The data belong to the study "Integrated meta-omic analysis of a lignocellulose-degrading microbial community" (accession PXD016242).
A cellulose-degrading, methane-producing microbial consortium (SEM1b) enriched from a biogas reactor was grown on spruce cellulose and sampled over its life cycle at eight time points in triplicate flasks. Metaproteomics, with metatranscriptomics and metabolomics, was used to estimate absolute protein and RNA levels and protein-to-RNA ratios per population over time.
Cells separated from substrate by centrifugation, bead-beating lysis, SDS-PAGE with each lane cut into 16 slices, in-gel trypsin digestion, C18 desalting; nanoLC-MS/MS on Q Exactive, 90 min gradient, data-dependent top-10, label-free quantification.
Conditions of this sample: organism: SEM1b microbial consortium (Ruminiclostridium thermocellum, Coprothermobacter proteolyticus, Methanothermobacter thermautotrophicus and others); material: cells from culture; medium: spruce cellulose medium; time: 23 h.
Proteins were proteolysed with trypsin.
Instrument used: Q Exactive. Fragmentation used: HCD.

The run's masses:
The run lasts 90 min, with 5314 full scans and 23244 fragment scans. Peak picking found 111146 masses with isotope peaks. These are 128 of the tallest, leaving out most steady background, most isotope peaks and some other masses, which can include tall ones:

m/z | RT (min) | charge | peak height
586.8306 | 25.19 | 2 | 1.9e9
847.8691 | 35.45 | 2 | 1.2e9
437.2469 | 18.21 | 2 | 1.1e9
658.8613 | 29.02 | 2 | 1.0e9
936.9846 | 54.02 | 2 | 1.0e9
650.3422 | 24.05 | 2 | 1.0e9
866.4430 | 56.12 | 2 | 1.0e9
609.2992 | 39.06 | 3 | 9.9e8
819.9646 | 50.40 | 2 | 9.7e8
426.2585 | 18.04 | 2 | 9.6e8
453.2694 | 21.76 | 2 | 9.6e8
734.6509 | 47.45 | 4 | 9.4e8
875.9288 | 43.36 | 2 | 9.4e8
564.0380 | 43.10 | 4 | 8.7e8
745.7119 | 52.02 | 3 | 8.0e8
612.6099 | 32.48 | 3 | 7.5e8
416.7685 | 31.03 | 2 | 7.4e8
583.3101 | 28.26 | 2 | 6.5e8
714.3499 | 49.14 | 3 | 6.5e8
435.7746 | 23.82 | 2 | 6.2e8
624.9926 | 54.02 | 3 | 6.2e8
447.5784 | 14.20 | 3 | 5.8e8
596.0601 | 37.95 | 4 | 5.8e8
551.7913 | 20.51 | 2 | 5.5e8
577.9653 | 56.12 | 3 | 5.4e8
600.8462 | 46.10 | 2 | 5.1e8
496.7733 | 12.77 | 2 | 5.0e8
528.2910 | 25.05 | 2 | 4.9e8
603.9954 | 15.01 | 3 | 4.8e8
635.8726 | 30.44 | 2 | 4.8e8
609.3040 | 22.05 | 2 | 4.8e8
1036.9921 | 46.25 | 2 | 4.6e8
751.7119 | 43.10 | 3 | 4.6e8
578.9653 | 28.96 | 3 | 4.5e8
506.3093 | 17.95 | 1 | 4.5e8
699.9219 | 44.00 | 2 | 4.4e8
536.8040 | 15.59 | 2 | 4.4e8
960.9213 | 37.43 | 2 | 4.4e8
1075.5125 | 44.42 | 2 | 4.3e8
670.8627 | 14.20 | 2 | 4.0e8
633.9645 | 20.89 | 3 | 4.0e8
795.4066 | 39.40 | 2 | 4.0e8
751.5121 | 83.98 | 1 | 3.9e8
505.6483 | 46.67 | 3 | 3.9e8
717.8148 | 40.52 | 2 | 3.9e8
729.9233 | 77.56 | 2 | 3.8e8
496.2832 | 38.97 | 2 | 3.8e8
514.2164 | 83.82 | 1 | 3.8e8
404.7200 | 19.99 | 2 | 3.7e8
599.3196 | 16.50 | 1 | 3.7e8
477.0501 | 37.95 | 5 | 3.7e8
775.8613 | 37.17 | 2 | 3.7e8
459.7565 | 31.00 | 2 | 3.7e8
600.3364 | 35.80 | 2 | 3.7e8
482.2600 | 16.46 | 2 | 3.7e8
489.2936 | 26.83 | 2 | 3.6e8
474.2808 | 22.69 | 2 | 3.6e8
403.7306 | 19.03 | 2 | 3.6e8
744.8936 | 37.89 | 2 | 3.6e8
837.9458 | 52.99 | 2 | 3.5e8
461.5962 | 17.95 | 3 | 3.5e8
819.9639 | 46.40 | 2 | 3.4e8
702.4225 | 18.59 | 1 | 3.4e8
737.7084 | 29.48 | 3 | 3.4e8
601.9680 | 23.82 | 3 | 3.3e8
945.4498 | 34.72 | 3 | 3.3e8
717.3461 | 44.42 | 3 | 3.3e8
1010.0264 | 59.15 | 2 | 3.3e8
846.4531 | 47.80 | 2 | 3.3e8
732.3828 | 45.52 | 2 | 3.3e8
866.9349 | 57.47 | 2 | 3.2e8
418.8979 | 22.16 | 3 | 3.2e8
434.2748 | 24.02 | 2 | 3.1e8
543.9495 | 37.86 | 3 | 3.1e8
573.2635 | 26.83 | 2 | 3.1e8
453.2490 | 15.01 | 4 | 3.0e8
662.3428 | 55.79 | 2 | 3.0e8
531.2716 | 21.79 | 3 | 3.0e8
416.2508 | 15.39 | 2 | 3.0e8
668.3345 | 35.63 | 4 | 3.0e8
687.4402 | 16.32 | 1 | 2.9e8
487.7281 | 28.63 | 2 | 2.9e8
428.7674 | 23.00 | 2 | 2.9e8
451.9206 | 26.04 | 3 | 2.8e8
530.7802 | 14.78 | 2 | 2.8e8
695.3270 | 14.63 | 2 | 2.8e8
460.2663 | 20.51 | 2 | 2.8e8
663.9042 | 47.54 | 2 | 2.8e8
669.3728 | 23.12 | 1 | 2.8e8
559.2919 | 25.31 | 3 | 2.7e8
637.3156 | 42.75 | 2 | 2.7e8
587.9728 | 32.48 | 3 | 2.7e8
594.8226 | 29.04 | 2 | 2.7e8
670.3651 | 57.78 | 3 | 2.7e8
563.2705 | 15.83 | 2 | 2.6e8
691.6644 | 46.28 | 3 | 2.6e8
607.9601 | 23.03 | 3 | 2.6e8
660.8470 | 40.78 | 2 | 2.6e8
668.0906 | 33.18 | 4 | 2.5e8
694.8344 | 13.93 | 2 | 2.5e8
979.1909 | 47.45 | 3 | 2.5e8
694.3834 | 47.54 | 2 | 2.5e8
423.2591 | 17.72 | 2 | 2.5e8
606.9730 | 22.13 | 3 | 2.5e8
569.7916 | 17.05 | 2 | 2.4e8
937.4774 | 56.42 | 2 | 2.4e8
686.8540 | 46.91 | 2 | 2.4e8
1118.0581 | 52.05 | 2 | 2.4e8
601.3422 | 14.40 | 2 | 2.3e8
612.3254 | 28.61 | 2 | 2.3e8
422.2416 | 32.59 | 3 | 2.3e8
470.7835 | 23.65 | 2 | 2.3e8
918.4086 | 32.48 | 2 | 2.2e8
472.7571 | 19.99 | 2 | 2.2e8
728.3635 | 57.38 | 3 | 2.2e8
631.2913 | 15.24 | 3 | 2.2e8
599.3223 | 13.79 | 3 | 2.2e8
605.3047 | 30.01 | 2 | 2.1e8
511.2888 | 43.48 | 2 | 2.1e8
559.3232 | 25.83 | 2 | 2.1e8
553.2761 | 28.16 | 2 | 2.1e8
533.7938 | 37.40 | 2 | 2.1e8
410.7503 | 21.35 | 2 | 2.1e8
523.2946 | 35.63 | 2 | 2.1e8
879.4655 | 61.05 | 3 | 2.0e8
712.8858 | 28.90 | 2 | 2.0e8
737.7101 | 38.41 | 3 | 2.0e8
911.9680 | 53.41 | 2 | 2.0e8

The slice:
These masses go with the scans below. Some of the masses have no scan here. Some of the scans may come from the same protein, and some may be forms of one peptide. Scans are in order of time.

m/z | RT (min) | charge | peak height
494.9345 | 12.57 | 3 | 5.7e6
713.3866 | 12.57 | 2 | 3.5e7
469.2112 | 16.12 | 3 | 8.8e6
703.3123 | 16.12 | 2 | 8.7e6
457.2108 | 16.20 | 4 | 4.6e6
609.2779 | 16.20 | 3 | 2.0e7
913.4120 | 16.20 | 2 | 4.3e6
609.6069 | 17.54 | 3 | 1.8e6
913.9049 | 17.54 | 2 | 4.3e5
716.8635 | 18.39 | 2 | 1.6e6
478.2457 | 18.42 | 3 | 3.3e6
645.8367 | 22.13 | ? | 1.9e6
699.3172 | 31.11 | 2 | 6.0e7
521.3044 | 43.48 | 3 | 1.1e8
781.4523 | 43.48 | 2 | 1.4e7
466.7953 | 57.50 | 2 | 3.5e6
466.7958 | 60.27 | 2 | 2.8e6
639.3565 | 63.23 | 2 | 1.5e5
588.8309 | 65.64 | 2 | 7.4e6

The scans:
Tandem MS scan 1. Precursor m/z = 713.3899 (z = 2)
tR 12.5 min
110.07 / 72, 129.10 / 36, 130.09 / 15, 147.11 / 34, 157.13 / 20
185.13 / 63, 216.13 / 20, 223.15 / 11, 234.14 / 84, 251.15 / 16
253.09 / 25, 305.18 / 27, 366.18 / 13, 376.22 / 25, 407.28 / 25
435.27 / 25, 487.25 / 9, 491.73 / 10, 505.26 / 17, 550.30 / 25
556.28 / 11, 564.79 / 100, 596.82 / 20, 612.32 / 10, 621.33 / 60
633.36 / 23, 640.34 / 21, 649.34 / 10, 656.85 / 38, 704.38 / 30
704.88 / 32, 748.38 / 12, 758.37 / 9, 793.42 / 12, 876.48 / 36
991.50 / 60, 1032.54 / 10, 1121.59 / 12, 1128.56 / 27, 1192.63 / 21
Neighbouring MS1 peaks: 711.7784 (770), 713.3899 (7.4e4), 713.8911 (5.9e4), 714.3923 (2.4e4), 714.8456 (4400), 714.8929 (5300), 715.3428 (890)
Best candidate: IALHDKDKEAASK
How sure: confident
Protein: DUF1911 domain-containing protein (Cthe_2826, A3DJ96, Acetivibrio thermocellus)
Interpreted peaks:
110.07: imm. H
129.10: y1-H2O
130.09: y1-NH3
147.11: y1
157.13: a2
185.13: b2
216.13: y2-H2O
223.15: internal LH-CO
234.14: y2
251.15: internal LH
253.09: internal HD
305.18: y3
366.18: internal LHD
376.22: y4
407.28: a4
435.27: b4
487.25: y5-H2O
505.26: y5
550.30: b5
564.79: y10^2+
596.82: b11^2+
612.32: y11-H2O^2+
621.33: y11^2+
633.36: y6
640.34: b12^2+
656.85: y12^2+
704.38: prec-H2O^2+
704.88: prec-H2O^2+ isotope
748.38: y7
793.42: b7
876.48: y8
991.50: y9
1032.54: b9-H2O
1121.59: b10
1128.56: y10
1192.63: b11

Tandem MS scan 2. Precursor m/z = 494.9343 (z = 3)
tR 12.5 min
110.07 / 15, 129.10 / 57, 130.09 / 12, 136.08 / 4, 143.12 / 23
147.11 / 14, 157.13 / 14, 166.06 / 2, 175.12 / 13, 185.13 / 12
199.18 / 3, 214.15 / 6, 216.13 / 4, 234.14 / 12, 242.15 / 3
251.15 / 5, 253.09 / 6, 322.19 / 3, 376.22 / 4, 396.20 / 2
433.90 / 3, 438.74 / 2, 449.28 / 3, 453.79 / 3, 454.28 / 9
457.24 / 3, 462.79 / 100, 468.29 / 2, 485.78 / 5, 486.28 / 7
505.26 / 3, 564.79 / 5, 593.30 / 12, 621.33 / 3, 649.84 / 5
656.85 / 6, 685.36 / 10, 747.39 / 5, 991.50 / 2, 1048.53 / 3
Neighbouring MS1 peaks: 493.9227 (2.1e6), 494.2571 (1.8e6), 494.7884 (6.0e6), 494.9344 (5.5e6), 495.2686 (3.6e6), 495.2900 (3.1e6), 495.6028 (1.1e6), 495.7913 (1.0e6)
Best candidate: IALH[Carbamidomethyl]DKDKEAASK
How sure: tentative
Competing matches: IALHDKDK[Carbamidomethyl]EAASK - doubtful; IALHDK[Carbamidomethyl]DKEAASK - doubtful; IALHD[Carbamidomethyl]KDKEAASK - doubtful
The site of the modification is ambiguous.
Protein: DUF1911 domain-containing protein (Cthe_2826, A3DJ96, Acetivibrio thermocellus), if the peptide is right
Interpreted peaks under the best match:
110.07: imm. H
129.10: y1-H2O
130.09: y1-NH3
147.11: y1
157.13: a2
185.13: b2
216.13: y2-H2O
234.14: y2
376.22: y4
438.74: y8^2+
457.24: y12^3+
505.26: y5
593.30: y10^2+
649.84: y11^2+
685.36: y12^2+
991.50: y9

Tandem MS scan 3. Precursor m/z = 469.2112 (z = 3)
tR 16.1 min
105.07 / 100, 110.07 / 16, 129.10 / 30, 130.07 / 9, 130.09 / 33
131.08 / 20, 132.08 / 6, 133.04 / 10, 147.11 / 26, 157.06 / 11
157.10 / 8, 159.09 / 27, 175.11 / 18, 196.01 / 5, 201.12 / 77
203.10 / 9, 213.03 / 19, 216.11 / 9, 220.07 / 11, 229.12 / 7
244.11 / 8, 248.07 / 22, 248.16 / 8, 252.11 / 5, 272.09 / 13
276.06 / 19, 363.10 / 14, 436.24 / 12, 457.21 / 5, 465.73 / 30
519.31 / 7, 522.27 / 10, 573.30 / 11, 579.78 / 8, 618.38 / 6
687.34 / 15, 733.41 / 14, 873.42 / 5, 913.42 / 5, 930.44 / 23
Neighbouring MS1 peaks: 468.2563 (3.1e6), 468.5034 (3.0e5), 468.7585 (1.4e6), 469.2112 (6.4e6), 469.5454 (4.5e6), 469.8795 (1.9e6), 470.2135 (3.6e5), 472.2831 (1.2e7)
Best candidate: SC[Carbamidomethyl]DIGWNHSTTK
How sure: confident
Protein: DUF1911 domain-containing protein (Cthe_2826, A3DJ96, Acetivibrio thermocellus)
Interpreted peaks:
110.07: imm. H
129.10: y1-H2O
130.09: y1-NH3
133.04: imm. C(cam)
147.11: y1
159.09: imm. W
175.11: y3^2+
201.12: internal DI-CO
203.10: internal TT
216.11: internal GW-CO
220.07: a2
229.12: internal DI
244.11: internal GW
248.07: b2
248.16: y2
252.11: internal NH
276.06: internal C[Carbamidomethyl]D
363.10: b3
436.24: y4
457.21: y8-NH3^2+
465.73: y8^2+
522.27: y9^2+
573.30: y5
579.78: y10^2+
687.34: y6
873.42: y7
913.42: y8-NH3
930.44: y8

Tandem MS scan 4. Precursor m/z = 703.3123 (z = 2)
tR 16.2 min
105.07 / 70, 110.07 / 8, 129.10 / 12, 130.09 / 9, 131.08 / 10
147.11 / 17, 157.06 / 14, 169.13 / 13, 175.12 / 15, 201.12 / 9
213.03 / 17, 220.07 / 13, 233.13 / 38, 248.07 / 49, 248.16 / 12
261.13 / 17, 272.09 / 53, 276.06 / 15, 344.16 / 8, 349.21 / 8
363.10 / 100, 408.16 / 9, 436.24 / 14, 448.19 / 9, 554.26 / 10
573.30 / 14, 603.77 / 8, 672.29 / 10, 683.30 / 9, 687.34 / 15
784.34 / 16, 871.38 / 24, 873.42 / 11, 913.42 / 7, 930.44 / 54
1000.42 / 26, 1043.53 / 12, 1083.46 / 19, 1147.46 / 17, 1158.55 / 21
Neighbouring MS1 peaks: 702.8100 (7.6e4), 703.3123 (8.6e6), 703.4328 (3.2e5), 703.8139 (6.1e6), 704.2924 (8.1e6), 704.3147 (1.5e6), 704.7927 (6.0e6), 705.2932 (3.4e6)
Same neutral mass as scan 3, in a different charge state and at about the same time. The peaks in common include scan 3's b3, y1, y2, y4, y5, y6, y7 and y8.
Best candidate: SC[Carbamidomethyl]DIGWNHSTTK
How sure: confident
Protein: DUF1911 domain-containing protein (Cthe_2826, A3DJ96, Acetivibrio thermocellus)
Interpreted peaks:
110.07: imm. H
129.10: y1-H2O
130.09: y1-NH3
147.11: y1
220.07: a2
248.07: b2
248.16: y2
276.06: internal C[Carbamidomethyl]D
349.21: y3
363.10: b3
436.24: y4
573.30: y5
687.34: y6
873.42: y7
913.42: y8-NH3
930.44: y8
1043.53: y9
1158.55: y10

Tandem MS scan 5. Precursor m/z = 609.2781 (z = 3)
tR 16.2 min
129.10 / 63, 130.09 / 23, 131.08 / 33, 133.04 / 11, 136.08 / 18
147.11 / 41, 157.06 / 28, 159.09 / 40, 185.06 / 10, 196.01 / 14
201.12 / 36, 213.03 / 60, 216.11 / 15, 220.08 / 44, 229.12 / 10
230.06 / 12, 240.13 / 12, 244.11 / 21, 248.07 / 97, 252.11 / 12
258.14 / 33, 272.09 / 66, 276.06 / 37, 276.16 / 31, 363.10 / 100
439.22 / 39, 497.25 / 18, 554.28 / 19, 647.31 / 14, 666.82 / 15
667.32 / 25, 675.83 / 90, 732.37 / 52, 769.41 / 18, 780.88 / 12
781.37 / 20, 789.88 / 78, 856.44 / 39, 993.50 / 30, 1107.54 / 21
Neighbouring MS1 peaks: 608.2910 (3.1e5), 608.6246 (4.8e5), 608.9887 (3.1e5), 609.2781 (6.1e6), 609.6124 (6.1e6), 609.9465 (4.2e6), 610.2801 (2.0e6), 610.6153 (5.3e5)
Relative to scan 3, this peptide measures about 420.20 Da heavier. The peaks in common include that scan's b2, b3 and y1. Moved by the same mass, divided by the ion's charge: that scan's y4 to 856.44 (y7 here), y5 to 993.50 (y8 here), y6 to 1107.54 (y9 here), y8^2+ to 675.83 (y11^2+ here), y9^2+ to 732.37 (y12^2+ here).
Best candidate: SC[Carbamidomethyl]DIGWNHSTTKYEK
How sure: confident
Protein: DUF1911 domain-containing protein (Cthe_2826, A3DJ96, Acetivibrio thermocellus)
Interpreted peaks:
129.10: y1-H2O
130.09: y1-NH3
133.04: imm. C(cam)
136.08: imm. Y
147.11: y1
159.09: imm. W
201.12: internal DI-CO
216.11: internal GW-CO
220.08: a2
229.12: internal DI
230.06: b2-H2O
244.11: internal GW
248.07: b2
252.11: internal NH
258.14: y2-H2O
276.06: internal C[Carbamidomethyl]D
276.16: y2
363.10: b3
439.22: y3
497.25: y8^2+
554.28: y9^2+
647.31: y10^2+
666.82: y11-H2O^2+
667.32: y11-NH3^2+
675.83: y11^2+
732.37: y12^2+
769.41: y6
780.88: y13-H2O^2+
781.37: y13-NH3^2+
789.88: y13^2+
856.44: y7
993.50: y8
1107.54: y9

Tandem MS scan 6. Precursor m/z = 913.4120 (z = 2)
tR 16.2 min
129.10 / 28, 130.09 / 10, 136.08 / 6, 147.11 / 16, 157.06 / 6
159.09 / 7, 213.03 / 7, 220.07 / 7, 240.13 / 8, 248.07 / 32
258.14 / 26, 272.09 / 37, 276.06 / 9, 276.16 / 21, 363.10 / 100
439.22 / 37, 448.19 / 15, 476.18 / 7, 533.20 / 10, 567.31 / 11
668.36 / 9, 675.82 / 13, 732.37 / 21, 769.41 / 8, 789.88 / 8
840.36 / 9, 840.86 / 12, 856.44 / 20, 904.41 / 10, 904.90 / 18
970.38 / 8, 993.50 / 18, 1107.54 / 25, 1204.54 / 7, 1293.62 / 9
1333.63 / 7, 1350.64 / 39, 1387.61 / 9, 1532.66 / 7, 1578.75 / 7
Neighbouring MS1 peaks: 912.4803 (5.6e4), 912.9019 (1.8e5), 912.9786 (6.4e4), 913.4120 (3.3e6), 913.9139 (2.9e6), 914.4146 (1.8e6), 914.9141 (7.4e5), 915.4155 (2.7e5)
Same neutral mass as scan 5, in a different charge state and at about the same time. Recurring here: scan 5's y3, y6, y7, y8, y9, y11^2+, y12^2+ and y13^2+.
Best candidate: SC[Carbamidomethyl]DIGWNHSTTKYEK
How sure: confident
Protein: DUF1911 domain-containing protein (Cthe_2826, A3DJ96, Acetivibrio thermocellus)
Interpreted peaks:
129.10: y1-H2O
130.09: y1-NH3
136.08: imm. Y
147.11: y1
159.09: imm. W
220.07: a2
248.07: b2
258.14: y2-H2O
276.06: internal C[Carbamidomethyl]D
276.16: y2
363.10: b3
439.22: y3
448.19: a4
476.18: b4
533.20: b5
567.31: y4
668.36: y5
675.82: y11^2+
732.37: y12^2+
769.41: y6
789.88: y13^2+
840.36: b14^2+
840.86: b14^2+ isotope
856.44: y7
904.41: prec-H2O^2+
904.90: prec-NH3^2+
970.38: b8
993.50: y8
1107.54: y9
1293.62: y10
1333.63: y11-NH3
1350.64: y11
1387.61: b12
1532.66: b13-H2O
1578.75: y13

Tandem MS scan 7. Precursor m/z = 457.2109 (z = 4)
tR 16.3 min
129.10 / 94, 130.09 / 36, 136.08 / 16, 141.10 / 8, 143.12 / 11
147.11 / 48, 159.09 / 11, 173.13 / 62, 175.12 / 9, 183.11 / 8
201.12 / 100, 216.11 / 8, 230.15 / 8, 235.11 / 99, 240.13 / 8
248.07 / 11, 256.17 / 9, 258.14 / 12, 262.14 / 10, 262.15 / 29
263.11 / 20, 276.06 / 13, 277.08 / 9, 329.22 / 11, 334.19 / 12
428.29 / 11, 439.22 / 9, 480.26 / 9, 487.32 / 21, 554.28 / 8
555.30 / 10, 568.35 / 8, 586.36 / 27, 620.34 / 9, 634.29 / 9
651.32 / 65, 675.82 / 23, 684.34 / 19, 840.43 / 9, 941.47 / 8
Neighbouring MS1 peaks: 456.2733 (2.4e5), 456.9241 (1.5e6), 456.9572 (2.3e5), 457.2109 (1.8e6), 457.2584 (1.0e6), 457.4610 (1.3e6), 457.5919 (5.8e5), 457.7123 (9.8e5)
The same neutral mass as scan 5, in a different charge state and at about the same time. Recurring here: that scan's b2, y1, y3, y9^2+ and y11^2+.
Best candidate: SC[Carbamidomethyl]DIGWNHSTTKYEK
How sure: fairly confident
Protein: DUF1911 domain-containing protein (Cthe_2826, A3DJ96, Acetivibrio thermocellus)
Interpreted peaks:
129.10: y1-H2O
130.09: y1-NH3
136.08: imm. Y
147.11: y1
159.09: imm. W
248.07: b2
258.14: y2-H2O
439.22: y3
554.28: y9^2+
675.82: y11^2+

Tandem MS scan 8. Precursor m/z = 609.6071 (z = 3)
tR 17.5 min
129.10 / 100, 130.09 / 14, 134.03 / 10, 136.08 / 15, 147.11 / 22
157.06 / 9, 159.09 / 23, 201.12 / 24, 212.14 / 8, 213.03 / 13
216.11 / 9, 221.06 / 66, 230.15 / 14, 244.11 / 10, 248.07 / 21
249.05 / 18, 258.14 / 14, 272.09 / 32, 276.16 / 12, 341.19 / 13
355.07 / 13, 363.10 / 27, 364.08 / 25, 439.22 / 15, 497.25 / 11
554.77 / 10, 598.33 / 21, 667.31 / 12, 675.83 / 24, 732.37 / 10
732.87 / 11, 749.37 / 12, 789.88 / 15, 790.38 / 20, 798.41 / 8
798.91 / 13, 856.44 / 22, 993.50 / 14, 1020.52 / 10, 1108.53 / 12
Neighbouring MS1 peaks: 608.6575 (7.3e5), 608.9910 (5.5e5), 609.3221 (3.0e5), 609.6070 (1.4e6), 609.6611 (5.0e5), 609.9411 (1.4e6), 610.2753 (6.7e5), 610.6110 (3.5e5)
Relative to scan 7, this peptide measures about 0.98 Da heavier. The peaks in common include that scan's b2, y1 and y3. Moved by the same mass, divided by the ion's charge: scan 7's y9^2+ to 554.77.
Best candidate: SC[Carbamidomethyl]DIGWN[Deamidated]HSTTKYEK
How sure: fairly confident
Protein: DUF1911 domain-containing protein (Cthe_2826, A3DJ96, Acetivibrio thermocellus)
Interpreted peaks:
129.10: y1-H2O
130.09: y1-NH3
136.08: imm. Y
147.11: y1
159.09: imm. W
248.07: b2
258.14: y2-H2O
276.16: y2
363.10: b3
439.22: y3
497.25: y8^2+
554.77: y9^2+
667.31: y11-H2O^2+
732.87: y12^2+
790.38: y13^2+
856.44: y7
993.50: y8
1108.53: y9

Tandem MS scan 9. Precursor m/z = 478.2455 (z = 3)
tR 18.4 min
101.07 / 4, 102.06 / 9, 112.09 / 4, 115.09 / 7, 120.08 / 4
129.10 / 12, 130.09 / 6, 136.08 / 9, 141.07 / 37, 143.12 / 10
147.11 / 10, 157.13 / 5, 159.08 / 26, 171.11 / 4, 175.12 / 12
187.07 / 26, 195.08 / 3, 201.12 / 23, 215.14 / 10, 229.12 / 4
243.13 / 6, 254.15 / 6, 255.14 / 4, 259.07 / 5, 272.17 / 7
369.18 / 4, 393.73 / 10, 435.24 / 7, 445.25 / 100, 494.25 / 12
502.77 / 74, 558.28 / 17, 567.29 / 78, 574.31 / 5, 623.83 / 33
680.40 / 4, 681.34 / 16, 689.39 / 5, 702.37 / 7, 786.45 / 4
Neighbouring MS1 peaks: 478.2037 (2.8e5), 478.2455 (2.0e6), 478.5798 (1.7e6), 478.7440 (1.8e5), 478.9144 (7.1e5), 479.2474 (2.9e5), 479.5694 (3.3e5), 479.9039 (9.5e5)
Best candidate: ADIEN[Deamidated]GIQRYPR
How sure: confident
Protein: DUF1911 domain-containing protein (Cthe_2826, A3DJ96, Acetivibrio thermocellus)
Interpreted peaks:
101.07: imm. Q
102.06: imm. E
112.09: imm. R-NH3
136.08: imm. Y
143.12: internal GI-CO
159.08: a2
171.11: internal GI
175.12: y1
187.07: b2
201.12: internal DI-CO
215.14: internal IE-CO
229.12: internal DI
243.13: internal IE
255.14: y2-NH3
272.17: y2
435.24: y3
445.25: y7^2+
494.25: y8-NH3^2+
502.77: y8^2+
558.28: y9-H2O^2+
567.29: y9^2+
574.31: y4-NH3
623.83: y10^2+
681.34: y11^2+
702.37: y5-NH3

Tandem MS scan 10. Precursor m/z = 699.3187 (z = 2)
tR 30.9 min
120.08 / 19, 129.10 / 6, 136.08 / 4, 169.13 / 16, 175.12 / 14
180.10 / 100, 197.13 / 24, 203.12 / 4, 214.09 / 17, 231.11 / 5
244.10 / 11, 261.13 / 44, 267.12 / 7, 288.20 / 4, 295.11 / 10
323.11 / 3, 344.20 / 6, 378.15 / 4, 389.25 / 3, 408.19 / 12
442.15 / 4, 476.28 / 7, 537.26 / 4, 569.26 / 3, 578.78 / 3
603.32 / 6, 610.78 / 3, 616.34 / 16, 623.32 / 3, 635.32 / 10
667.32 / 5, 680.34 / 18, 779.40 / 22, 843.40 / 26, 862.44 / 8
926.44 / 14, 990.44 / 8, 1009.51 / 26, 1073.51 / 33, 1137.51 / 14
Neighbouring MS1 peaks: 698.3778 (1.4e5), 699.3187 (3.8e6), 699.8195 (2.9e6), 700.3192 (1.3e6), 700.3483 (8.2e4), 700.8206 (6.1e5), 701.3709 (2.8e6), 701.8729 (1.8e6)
Best candidate: LM[Oxidation]FM[Dioxidation]YGMSTLR
How sure: tentative
Competing matches: LM[Oxidation]FMYGM[Dioxidation]STLR - doubtful
The site of the modification is ambiguous.
Protein: DUF1911 domain-containing protein (Cthe_2826, A3DJ96, Acetivibrio thermocellus)
Interpreted peaks under the best match:
120.08: imm. F
136.08: imm. Y
175.12: y1
197.13: b2-CH4SO
261.13: b2
288.20: y2
344.20: b3-CH4SO
389.25: y3
408.19: b3
476.28: y4
569.26: y9^2+
667.32: prec-CH4SO^2+
990.44: y8
1137.51: y9

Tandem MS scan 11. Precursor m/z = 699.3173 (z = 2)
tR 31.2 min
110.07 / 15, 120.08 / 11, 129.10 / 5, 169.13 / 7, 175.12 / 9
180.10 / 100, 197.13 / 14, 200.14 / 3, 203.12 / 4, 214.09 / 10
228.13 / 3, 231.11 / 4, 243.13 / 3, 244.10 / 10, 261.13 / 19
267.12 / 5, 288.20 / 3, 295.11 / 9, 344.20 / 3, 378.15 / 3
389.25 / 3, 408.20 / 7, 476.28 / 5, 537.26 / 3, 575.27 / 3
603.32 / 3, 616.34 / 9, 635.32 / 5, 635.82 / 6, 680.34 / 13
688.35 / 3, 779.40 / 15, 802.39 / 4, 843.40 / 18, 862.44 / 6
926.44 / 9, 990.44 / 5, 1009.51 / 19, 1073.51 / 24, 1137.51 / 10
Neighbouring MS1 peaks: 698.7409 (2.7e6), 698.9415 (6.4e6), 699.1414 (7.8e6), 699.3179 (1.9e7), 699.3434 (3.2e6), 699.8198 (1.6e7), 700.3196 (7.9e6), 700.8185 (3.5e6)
Best candidate: LM[Oxidation]FM[Dioxidation]YGMSTLR
How sure: tentative
Competing matches: LM[Oxidation]FMYGM[Dioxidation]STLR - tentative
The site of the modification is ambiguous.
Protein: DUF1911 domain-containing protein (Cthe_2826, A3DJ96, Acetivibrio thermocellus)
Interpreted peaks under the best match:
120.08: imm. F
175.12: y1
197.13: b2-CH4SO
261.13: b2
288.20: y2
344.20: b3-CH4SO
389.25: y3
408.20: b3
476.28: y4
990.44: y8
1137.51: y9

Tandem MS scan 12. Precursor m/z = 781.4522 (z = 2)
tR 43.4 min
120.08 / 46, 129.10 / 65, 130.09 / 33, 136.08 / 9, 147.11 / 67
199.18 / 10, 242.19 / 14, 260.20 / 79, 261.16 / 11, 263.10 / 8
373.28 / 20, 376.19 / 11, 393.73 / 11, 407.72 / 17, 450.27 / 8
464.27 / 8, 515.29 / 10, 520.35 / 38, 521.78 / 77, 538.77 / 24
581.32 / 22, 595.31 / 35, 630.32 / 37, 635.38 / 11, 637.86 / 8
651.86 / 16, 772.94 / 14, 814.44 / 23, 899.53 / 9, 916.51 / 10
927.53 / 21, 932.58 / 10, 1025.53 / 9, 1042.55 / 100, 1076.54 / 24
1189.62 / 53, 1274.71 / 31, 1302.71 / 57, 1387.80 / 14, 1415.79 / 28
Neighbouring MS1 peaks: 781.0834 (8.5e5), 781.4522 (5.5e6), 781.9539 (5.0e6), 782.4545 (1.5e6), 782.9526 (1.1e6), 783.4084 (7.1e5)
Best candidate: RKTEDALIDFLLK
How sure: confident
Protein: DUF1911 domain-containing protein (Cthe_2826, A3DJ96, Acetivibrio thermocellus)
Interpreted peaks:
120.08: imm. F
129.10: y1-H2O
130.09: y1-NH3
147.11: y1
242.19: y2-H2O
260.20: y2
261.16: internal FL
263.10: internal DF
373.28: y3
376.19: internal IDF
407.72: b7^2+
464.27: b8^2+
515.29: b4
520.35: y4
521.78: b9^2+
595.31: b10^2+
630.32: b5
635.38: y5
651.86: b11^2+
772.94: prec-NH3^2+
814.44: b7
899.53: a8
927.53: b8
932.58: y8
1025.53: b9-NH3
1042.55: b9
1189.62: b10
1274.71: a11
1302.71: b11
1387.80: y12-H2O
1415.79: b12

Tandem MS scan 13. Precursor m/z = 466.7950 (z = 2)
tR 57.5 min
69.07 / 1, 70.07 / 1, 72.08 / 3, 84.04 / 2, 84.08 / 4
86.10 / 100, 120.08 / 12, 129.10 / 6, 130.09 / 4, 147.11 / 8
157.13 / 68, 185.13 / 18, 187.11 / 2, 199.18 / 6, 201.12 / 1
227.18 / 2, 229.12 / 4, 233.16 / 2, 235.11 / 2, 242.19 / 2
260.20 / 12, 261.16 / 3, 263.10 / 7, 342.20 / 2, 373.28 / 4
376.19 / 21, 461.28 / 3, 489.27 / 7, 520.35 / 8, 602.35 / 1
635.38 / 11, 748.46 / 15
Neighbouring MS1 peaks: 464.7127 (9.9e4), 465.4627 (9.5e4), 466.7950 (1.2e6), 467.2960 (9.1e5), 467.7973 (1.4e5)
Against scan 12, this peptide measures about 629.31 Da lighter. Shared peaks include that scan's y1, y2, y3, y4 and y5. Moved by the same mass: that scan's b7 to 185.13 (b2 here).
Best candidate: ALIDFLLK
How sure: confident
Protein: DUF1911 domain-containing protein (Cthe_2826, A3DJ96, Acetivibrio thermocellus)
Interpreted peaks:
84.08: imm. K-NH3
86.10: imm. L/I
120.08: imm. F
129.10: y1-H2O
130.09: y1-NH3
147.11: y1
157.13: a2
185.13: b2
199.18: internal LI-CO
201.12: internal ID-CO
227.18: internal LI
229.12: internal ID
233.16: internal FL-CO
235.11: internal DF-CO
242.19: y2-H2O
260.20: y2
261.16: internal FL
263.10: internal DF
342.20: internal LID
373.28: y3
376.19: internal IDF
489.27: internal LIDF
520.35: y4
635.38: y5
748.46: y6

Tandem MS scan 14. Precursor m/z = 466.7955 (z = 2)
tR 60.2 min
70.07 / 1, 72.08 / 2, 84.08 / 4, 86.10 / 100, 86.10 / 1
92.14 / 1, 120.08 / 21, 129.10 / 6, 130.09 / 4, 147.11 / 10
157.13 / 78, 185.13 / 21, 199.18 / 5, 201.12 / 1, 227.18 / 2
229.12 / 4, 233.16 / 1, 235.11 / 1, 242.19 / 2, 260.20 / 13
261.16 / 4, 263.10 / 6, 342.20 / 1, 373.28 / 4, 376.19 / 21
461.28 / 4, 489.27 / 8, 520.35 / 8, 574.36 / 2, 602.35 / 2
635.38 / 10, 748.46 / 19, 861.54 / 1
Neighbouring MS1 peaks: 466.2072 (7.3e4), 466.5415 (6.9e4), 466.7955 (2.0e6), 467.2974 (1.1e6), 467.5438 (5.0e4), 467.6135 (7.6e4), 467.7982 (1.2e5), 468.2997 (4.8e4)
Same precursor as scan 13, but 3 min later. Shared peaks include scan 13's b2, y1, y2, y3, y4, y5 and y6.
Best candidate: ALIDFLLK
How sure: confident
Protein: DUF1911 domain-containing protein (Cthe_2826, A3DJ96, Acetivibrio thermocellus)
Interpreted peaks:
84.08: imm. K-NH3
86.10: imm. L/I
120.08: imm. F
129.10: y1-H2O
130.09: y1-NH3
147.11: y1
157.13: a2
185.13: b2
199.18: internal LI-CO
201.12: internal ID-CO
227.18: internal LI
229.12: internal ID
233.16: internal FL-CO
235.11: internal DF-CO
242.19: y2-H2O
260.20: y2
261.16: internal FL
263.10: internal DF
342.20: internal LID
373.28: y3
376.19: internal IDF
489.27: internal LIDF
520.35: y4
635.38: y5
748.46: y6
861.54: y7

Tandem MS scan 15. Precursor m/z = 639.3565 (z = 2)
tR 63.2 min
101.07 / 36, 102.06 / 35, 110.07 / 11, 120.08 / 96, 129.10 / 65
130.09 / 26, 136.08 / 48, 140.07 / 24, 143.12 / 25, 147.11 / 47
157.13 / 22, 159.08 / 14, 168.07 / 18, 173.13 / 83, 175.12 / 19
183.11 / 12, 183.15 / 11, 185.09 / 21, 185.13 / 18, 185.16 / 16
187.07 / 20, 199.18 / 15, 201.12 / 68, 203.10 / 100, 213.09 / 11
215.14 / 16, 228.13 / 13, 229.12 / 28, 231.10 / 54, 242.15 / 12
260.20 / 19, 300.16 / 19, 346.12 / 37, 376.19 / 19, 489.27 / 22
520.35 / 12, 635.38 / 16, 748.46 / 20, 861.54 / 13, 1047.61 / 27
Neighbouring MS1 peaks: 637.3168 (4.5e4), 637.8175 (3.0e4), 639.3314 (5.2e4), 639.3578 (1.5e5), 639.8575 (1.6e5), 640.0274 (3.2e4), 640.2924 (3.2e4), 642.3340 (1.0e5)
Against scan 12, the neutral mass is about 284.19 Da lighter. Recurring here: that scan's y1, y2, y4 and y5. Shifted by that mass: that scan's b4 to 231.10 (b2 here), b5 to 346.12 (b3 here).
Best candidate: TEDALIDFLLK
How sure: confident
Protein: DUF1911 domain-containing protein (Cthe_2826, A3DJ96, Acetivibrio thermocellus)
Interpreted peaks:
102.06: imm. E
120.08: imm. F
129.10: y1-H2O
130.09: y1-NH3
147.11: y1
157.13: internal AL-CO
159.08: internal DA-CO
185.13: internal AL
187.07: internal DA
201.12: internal ID-CO
203.10: a2
213.09: b2-H2O
229.12: internal ID
231.10: b2
260.20: y2
300.16: internal DAL
346.12: b3
376.19: internal IDF
489.27: internal LIDF
520.35: y4
635.38: y5
748.46: y6
861.54: y7
1047.61: y9

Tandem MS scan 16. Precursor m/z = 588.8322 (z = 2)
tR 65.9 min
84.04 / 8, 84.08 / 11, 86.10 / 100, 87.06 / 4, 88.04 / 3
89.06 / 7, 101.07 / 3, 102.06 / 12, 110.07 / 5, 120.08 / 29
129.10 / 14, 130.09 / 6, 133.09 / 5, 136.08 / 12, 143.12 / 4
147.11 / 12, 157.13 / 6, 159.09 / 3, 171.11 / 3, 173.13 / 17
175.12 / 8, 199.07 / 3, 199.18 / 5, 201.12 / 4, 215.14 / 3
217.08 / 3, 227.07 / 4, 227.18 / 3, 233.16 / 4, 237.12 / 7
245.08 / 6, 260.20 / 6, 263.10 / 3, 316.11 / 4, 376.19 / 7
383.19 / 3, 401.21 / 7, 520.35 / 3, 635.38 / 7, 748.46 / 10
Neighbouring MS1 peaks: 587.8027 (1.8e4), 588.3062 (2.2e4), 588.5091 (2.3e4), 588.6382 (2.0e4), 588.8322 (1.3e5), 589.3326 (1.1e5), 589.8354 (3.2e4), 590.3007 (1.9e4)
Compared with scan 15, the neutral mass is about 101.05 Da lighter. Shared peaks include scan 15's y1, y2, y4, y5 and y6. Moved by the same mass: scan 15's b3 to 245.08 (b2 here).
Best candidate: EDALIDFLLK
How sure: confident
Protein: DUF1911 domain-containing protein (Cthe_2826, A3DJ96, Acetivibrio thermocellus)
Interpreted peaks:
84.04: imm. E-H2O
84.08: imm. K-NH3
86.10: imm. L/I
88.04: imm. D
102.06: a1
120.08: imm. F
129.10: y1-H2O
130.09: y1-NH3
147.11: y1
199.18: internal LI-CO
217.08: a2
227.07: b2-H2O
227.18: internal LI
245.08: b2
260.20: y2
263.10: internal DF
316.11: b3
376.19: internal IDF
520.35: y4
635.38: y5
748.46: y6

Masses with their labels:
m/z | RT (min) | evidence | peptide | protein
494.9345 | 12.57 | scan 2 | IALH[Carbamidomethyl]DKDKEAASK (only a guess) | DUF1911 domain-containing protein (A3DJ96), if the peptide is right
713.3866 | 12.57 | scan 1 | IALHDKDKEAASK | DUF1911 domain-containing protein (A3DJ96)
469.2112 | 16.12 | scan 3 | SC[Carbamidomethyl]DIGWNHSTTK | DUF1911 domain-containing protein (A3DJ96)
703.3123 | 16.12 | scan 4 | SC[Carbamidomethyl]DIGWNHSTTK | DUF1911 domain-containing protein (A3DJ96)
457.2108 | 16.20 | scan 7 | SC[Carbamidomethyl]DIGWNHSTTKYEK | DUF1911 domain-containing protein (A3DJ96)
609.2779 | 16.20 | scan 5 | SC[Carbamidomethyl]DIGWNHSTTKYEK | DUF1911 domain-containing protein (A3DJ96)
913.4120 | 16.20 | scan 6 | SC[Carbamidomethyl]DIGWNHSTTKYEK | DUF1911 domain-containing protein (A3DJ96)
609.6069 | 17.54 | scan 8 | SC[Carbamidomethyl]DIGWN[Deamidated]HSTTKYEK | DUF1911 domain-containing protein (A3DJ96)
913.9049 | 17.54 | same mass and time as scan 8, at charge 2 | SC[Carbamidomethyl]DIGWN[Deamidated]HSTTKYEK | DUF1911 domain-containing protein (A3DJ96)
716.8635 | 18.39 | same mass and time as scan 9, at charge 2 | ADIEN[Deamidated]GIQRYPR | DUF1911 domain-containing protein (A3DJ96)
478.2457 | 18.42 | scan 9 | ADIEN[Deamidated]GIQRYPR | DUF1911 domain-containing protein (A3DJ96)
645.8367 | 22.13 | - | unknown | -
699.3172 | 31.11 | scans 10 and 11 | LM[Oxidation]FM[Dioxidation]YGMSTLR (site uncertain) | DUF1911 domain-containing protein (A3DJ96)
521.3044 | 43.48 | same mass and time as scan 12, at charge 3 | RKTEDALIDFLLK | DUF1911 domain-containing protein (A3DJ96)
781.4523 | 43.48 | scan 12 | RKTEDALIDFLLK | DUF1911 domain-containing protein (A3DJ96)
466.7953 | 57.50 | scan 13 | ALIDFLLK | DUF1911 domain-containing protein (A3DJ96)
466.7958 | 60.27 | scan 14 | ALIDFLLK | DUF1911 domain-containing protein (A3DJ96)
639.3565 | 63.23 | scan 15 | TEDALIDFLLK | DUF1911 domain-containing protein (A3DJ96)
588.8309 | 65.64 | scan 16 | EDALIDFLLK | DUF1911 domain-containing protein (A3DJ96)

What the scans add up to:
- Scans 1, 3, 4, 5, 6, 7, 8, 9, 10, 11, 12, 13, 14, 15 and 16: 9 peptides of DUF1911 domain-containing protein (Cthe_2826, A3DJ96, Acetivibrio thermocellus). These scans cover residues 34-45, 57-67, 130-157 and 170-182 of its 412 residues. Scan 2 may belong here too.